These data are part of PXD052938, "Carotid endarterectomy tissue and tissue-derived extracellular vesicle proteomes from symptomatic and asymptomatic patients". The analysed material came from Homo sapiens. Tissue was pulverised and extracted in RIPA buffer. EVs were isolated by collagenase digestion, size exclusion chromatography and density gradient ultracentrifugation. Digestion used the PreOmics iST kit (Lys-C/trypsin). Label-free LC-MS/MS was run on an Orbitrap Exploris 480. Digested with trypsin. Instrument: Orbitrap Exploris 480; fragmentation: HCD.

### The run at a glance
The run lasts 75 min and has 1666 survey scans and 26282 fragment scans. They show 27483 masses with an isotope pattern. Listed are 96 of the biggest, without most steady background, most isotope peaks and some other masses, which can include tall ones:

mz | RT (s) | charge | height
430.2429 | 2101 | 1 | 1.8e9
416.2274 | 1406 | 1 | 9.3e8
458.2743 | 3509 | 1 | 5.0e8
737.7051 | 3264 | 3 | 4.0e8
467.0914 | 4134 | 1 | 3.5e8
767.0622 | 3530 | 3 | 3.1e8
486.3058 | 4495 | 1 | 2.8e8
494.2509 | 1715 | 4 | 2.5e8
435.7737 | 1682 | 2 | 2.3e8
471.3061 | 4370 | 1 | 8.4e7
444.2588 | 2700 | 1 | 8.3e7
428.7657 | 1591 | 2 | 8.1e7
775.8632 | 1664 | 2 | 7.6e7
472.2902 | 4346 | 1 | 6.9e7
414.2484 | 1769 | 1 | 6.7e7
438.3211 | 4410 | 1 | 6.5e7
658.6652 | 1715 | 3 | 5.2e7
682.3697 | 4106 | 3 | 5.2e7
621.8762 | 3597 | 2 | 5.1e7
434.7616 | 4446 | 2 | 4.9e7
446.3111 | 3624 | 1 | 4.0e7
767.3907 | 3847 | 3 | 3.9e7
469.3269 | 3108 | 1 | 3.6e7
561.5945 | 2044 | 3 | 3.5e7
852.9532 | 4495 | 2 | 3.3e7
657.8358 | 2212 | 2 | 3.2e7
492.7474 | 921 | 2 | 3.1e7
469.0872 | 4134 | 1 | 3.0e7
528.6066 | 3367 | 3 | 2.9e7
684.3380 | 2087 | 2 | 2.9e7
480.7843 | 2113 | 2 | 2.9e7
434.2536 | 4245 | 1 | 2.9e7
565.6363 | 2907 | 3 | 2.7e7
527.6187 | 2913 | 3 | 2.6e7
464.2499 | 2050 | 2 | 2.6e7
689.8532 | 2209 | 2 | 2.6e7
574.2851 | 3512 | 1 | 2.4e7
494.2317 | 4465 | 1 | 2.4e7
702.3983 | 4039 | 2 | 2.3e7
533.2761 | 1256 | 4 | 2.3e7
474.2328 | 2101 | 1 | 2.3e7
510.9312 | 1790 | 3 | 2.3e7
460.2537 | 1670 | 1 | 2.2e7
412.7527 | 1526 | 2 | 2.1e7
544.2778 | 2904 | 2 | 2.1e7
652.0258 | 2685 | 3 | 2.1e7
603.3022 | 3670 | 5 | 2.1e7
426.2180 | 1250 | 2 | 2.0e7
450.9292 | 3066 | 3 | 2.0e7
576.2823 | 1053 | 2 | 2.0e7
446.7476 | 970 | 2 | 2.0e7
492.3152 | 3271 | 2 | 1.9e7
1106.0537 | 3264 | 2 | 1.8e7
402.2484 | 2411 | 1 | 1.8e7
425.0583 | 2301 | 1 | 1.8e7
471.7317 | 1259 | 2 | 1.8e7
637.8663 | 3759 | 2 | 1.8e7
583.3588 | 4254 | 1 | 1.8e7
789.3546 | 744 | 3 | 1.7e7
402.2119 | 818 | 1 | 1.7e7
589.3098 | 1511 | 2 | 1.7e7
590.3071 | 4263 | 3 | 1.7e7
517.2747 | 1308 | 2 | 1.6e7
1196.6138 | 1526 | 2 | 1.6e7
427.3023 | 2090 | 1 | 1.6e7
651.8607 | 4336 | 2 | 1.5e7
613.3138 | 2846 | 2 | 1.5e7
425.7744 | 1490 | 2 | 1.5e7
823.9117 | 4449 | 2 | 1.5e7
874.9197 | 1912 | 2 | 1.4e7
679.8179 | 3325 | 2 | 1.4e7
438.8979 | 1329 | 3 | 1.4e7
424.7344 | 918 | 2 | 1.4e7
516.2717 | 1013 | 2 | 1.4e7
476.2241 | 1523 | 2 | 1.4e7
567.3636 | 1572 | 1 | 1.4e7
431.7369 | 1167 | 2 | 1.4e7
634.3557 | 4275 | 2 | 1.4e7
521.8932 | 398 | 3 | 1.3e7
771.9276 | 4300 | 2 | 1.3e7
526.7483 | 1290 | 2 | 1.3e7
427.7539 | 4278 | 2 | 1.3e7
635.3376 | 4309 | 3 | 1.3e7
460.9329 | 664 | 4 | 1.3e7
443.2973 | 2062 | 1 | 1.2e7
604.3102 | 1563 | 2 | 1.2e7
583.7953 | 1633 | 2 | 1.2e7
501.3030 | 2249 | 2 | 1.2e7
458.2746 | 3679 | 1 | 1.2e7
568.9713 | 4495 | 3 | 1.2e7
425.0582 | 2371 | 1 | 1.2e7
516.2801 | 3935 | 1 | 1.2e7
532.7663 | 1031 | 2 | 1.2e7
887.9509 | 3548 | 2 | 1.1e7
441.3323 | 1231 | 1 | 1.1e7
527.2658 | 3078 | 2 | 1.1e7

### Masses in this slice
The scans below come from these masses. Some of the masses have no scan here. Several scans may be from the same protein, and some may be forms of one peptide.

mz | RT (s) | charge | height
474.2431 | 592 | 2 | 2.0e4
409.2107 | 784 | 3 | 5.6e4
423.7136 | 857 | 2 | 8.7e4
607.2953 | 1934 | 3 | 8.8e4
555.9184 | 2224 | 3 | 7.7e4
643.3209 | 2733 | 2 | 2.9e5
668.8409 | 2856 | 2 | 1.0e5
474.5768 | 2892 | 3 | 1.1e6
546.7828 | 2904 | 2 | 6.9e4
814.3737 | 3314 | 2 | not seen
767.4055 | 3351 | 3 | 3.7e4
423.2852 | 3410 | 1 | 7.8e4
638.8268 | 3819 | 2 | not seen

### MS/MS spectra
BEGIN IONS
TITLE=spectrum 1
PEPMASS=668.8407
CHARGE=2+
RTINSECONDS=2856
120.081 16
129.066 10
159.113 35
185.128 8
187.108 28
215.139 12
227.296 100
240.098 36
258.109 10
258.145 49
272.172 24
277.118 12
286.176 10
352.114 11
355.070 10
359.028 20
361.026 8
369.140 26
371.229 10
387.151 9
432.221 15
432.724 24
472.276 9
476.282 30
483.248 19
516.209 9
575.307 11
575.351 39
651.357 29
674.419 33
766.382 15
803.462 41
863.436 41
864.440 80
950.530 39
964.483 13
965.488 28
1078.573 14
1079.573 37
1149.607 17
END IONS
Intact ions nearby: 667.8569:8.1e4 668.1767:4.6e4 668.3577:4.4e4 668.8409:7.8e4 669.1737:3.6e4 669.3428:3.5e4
Peaks accounted for: 476.282: y4, 575.351: y5, 674.419: y6, 803.462: y7, 950.530: y8, 1079.573: y9, 258.109: b2, 387.151: b3, 240.098: b2-H2O, 369.140: b3-H2O, 516.209: b4-H2O, 286.176: int(VVS), 120.081: imm. F
ID: EQEFEVVSTLR [99%]

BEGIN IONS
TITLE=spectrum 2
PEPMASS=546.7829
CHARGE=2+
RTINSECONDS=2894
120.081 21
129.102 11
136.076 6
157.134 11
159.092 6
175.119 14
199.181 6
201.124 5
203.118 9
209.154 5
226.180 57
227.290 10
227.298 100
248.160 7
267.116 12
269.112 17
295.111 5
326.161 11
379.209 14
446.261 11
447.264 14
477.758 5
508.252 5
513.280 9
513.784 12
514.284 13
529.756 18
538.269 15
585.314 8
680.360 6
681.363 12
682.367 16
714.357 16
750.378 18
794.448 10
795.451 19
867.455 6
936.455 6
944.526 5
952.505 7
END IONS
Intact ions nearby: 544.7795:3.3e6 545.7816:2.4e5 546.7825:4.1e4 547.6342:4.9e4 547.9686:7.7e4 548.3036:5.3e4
Peaks accounted for: 175.119: y1, 379.209: y3, 508.252: y4, 750.378: y6, 585.314: b4, 714.357: b5, 326.161: b2-NH3, 538.269: precursor-NH3++, 120.081: imm. F, 159.092: imm. W
ID: WRLEEFGR [98%]

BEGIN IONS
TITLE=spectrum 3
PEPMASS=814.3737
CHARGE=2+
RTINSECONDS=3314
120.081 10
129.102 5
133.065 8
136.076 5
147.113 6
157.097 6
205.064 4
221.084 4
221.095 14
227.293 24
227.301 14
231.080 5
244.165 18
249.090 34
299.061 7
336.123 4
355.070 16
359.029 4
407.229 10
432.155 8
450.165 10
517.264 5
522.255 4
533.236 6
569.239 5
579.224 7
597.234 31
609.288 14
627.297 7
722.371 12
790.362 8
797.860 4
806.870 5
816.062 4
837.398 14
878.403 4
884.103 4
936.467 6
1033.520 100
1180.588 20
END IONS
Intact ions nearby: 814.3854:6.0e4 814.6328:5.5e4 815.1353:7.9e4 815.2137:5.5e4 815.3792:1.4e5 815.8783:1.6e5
Peaks accounted for: 147.113: y1, 407.229: y3, 522.255: y4, 609.288: y5, 722.371: y6, 129.102: y1-H2O, 120.081: imm. F
ID: NC[+57.0215]FTPQTGLSDIM[+15.9949]K [35%] or YGQTSSGKTHTM[+15.9949]EGK [30%]

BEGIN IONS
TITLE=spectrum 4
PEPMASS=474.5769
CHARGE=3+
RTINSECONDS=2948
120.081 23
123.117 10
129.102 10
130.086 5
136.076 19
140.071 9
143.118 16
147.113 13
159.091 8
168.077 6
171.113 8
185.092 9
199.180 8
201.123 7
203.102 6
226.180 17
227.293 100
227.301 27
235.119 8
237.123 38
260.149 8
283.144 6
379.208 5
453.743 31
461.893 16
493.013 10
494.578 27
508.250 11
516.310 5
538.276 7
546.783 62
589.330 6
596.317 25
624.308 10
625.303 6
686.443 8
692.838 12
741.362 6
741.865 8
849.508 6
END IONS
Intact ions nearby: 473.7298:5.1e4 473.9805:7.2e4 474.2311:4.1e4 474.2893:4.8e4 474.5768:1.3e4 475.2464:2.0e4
Peaks accounted for: 379.208: y3, 508.250: y4, 453.743: y7++, 546.783: y8++, 596.317: y9++, 624.308: b10++, 203.102: a2, 120.081: imm. F, 159.091: imm. W
ID: ETVWRLEEFGR [99%]

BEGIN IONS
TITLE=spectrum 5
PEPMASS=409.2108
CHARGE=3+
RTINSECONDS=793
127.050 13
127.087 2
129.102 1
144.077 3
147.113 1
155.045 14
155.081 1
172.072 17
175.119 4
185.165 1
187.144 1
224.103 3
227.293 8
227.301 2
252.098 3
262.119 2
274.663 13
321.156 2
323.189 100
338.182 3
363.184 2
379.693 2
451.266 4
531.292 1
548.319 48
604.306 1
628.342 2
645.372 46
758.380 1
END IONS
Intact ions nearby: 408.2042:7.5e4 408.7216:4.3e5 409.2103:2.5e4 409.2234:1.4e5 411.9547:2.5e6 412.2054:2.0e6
Peaks accounted for: 147.113: y1, 604.306: y5, 758.380: y7, 379.693: y7++, 155.081: b2, 129.102: y1-H2O, 127.087: a2
ID: GPVDVPGREDGK [90%]

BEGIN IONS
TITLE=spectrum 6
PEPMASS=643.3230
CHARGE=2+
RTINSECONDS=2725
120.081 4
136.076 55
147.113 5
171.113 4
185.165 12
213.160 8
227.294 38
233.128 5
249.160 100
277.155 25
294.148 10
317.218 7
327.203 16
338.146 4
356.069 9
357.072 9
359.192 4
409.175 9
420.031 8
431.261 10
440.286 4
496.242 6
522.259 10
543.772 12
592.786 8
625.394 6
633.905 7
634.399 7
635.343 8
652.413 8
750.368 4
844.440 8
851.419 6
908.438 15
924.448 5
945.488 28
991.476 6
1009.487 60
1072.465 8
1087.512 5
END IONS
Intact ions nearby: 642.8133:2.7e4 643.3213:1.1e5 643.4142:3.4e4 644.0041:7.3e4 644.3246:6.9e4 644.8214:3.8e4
Peaks accounted for: 147.113: y1, 294.148: y2, 409.175: y3, 522.259: y4, 635.343: y5, 750.368: y6, 851.419: y7, 908.438: y8, 1009.487: y9, 277.155: b2, 844.440: y8-CH4SO, 945.488: y9-CH4SO, 991.476: y9-H2O, 496.242: y9-H2O++, 249.160: a2, 136.076: imm. Y
ID: YITGTDILDM[+15.9949]K [99%]

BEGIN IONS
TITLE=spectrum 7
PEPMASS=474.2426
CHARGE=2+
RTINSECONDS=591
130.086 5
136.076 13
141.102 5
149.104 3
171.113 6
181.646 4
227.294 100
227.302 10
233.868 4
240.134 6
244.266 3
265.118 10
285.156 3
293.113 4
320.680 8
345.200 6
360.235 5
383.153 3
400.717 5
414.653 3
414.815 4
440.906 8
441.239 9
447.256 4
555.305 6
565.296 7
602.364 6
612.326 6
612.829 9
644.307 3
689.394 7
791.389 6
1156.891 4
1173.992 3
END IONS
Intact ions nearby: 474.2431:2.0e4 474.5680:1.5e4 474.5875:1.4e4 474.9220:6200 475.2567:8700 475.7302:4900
Peaks accounted for: 360.235: y3, 602.364: y5, 689.394: y6, 345.200: y6++, 130.086: y1-NH3, 400.717: y7-H2O++
ID: [+42.0106]-SESELGRK [65%]

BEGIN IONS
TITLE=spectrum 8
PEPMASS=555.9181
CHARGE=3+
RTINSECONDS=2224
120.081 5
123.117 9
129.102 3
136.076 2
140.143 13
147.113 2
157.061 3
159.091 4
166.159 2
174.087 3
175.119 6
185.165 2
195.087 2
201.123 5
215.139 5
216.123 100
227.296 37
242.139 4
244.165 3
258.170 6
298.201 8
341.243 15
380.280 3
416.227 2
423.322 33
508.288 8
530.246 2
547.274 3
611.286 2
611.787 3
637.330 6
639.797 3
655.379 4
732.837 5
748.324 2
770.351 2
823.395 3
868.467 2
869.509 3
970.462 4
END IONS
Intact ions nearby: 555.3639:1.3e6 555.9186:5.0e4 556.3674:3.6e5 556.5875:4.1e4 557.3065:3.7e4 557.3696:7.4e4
Peaks accounted for: 175.119: y1, 508.288: y4, 637.330: y5, 823.395: y7, 970.462: y8, 611.286: y10++, 639.797: y11++, 732.837: y12++, 174.087: a2, 120.081: imm. F, 136.076: imm. Y, 159.091: imm. W, 611.787: y10++ iso1
ID: NSWGHNFGEEGYIR [99%]

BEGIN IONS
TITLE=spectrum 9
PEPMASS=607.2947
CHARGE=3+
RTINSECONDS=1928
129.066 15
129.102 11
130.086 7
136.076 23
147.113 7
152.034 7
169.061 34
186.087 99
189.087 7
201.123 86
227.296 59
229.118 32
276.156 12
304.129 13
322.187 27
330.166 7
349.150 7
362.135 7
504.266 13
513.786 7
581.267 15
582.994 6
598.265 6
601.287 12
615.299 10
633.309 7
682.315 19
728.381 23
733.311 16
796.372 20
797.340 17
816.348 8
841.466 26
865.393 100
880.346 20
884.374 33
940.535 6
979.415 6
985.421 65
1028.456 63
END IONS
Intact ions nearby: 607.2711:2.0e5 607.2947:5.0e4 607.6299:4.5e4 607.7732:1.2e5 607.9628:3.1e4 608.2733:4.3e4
Peaks accounted for: 147.113: y1, 733.311: y6, 880.346: y7, 979.415: y8, 615.299: b5, 728.381: b6, 841.466: b7, 940.535: b8, 129.102: y1-H2O, 130.086: y1-NH3, 816.348: y7-CH4SO, 601.287: precursor-H2O+++
ID: KLEDEILVM[+15.9949]DDQNNK [90%]
Probably mixed in: DITSDTSGDFR, 2+, precursor 607.27. Ions: 229.118: b2, 322.187: y2, 330.166: b3, 581.267: y5, 682.315: y6, 797.340: y7, 884.374: y8, 985.421: y9

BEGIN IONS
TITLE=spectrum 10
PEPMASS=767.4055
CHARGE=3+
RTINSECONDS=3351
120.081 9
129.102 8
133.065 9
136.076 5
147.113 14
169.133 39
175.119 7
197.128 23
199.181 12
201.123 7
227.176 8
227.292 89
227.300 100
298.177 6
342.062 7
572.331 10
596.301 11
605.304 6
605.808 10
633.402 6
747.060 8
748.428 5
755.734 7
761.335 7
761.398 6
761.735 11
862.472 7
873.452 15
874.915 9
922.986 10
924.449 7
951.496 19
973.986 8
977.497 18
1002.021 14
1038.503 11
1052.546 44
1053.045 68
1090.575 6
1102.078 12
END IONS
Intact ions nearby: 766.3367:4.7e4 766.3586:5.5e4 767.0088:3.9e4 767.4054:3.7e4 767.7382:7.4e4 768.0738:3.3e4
Peaks accounted for: 175.119: y1, 572.331: y4, 873.452: y14++, 922.986: y15++, 951.496: y16++, 1002.021: y17++, 1052.546: y18++, 1102.078: y19++, 197.128: b2, 298.177: b3, 169.133: a2, 761.398: precursor-H2O+++, 761.735: precursor-NH3+++, 120.081: imm. F, 1053.045: y18++ iso1
ID: PVTTGVSETVFLPREDHLFR [90%]

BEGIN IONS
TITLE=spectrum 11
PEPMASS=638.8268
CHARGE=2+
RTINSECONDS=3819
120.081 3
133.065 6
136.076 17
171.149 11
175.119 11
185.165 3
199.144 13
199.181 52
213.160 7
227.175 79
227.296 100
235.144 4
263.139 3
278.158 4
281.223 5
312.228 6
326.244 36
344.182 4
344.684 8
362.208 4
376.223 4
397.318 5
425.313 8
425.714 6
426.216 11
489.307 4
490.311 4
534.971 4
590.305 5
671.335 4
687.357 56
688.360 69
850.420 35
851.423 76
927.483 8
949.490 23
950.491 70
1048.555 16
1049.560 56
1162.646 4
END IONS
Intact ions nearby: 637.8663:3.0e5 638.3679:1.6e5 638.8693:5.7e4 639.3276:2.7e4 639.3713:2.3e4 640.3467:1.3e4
Peaks accounted for: 927.483: y7, 120.081: imm. F, 136.076: imm. Y
ID: VSYFEIYLDK [60%]
Probably mixed in: LLVVYPWTQR, 2+, precursor 637.87. Ions: 175.119: y1, 227.175: b2, 326.244: b3, 425.313: b4, 590.305: y4, 687.357: y5, 850.420: y6, 949.490: y7, 1048.555: y8

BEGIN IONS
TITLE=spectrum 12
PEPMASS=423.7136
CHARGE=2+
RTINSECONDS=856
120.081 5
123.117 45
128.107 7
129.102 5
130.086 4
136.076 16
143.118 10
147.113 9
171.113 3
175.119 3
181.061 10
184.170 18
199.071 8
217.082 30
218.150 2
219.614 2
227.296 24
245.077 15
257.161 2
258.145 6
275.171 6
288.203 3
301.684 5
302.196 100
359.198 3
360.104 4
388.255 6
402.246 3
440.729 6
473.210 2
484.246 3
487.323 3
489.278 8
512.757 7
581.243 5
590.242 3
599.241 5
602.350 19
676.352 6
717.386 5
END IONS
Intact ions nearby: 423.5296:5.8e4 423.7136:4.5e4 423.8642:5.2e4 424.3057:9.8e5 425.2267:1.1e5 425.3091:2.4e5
Peaks accounted for: 147.113: y1, 275.171: y2, 388.255: y3, 487.323: y4, 602.350: y5, 245.077: b2, 360.104: b3, 129.102: y1-H2O, 130.086: y1-NH3, 257.161: y2-H2O, 258.145: y2-NH3, 217.082: a2
ID: DEDVLQK [99%]

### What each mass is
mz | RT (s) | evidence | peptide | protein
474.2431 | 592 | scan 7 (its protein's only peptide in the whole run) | [+42.0106]-SESELGRK (uncertain) | MICOS10, if the peptide is right (rests on one peptide)
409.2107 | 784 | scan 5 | GPVDVPGREDGK | SLC38A10
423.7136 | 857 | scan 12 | DEDVLQK | TECR
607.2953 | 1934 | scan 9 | KLEDEILVM[+15.9949]DDQNNK | MYH11
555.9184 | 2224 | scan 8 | NSWGHNFGEEGYIR | CTSS
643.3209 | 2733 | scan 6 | YITGTDILDM[+15.9949]K | TMED5
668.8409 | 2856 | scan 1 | EQEFEVVSTLR | PDGFRB
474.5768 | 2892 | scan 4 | ETVWRLEEFGR | HLA-DRA
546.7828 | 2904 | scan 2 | WRLEEFGR | HLA-DRA
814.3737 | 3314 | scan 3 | NC[+57.0215]FTPQTGLSDIM[+15.9949]K (only a guess) | -
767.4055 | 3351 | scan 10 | PVTTGVSETVFLPREDHLFR | HLA-DRA
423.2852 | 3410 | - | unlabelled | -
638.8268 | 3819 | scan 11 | VSYFEIYLDK (uncertain) | KIF5B (or a close relative), if the peptide is right

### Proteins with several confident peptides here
- Scans 2, 4 and 10: 3 peptides of HLA class II histocompatibility antigen, DR alpha chain (HLA-DRA, P01903). These scans cover residues 65-75 and 152-171 of its 254 residues.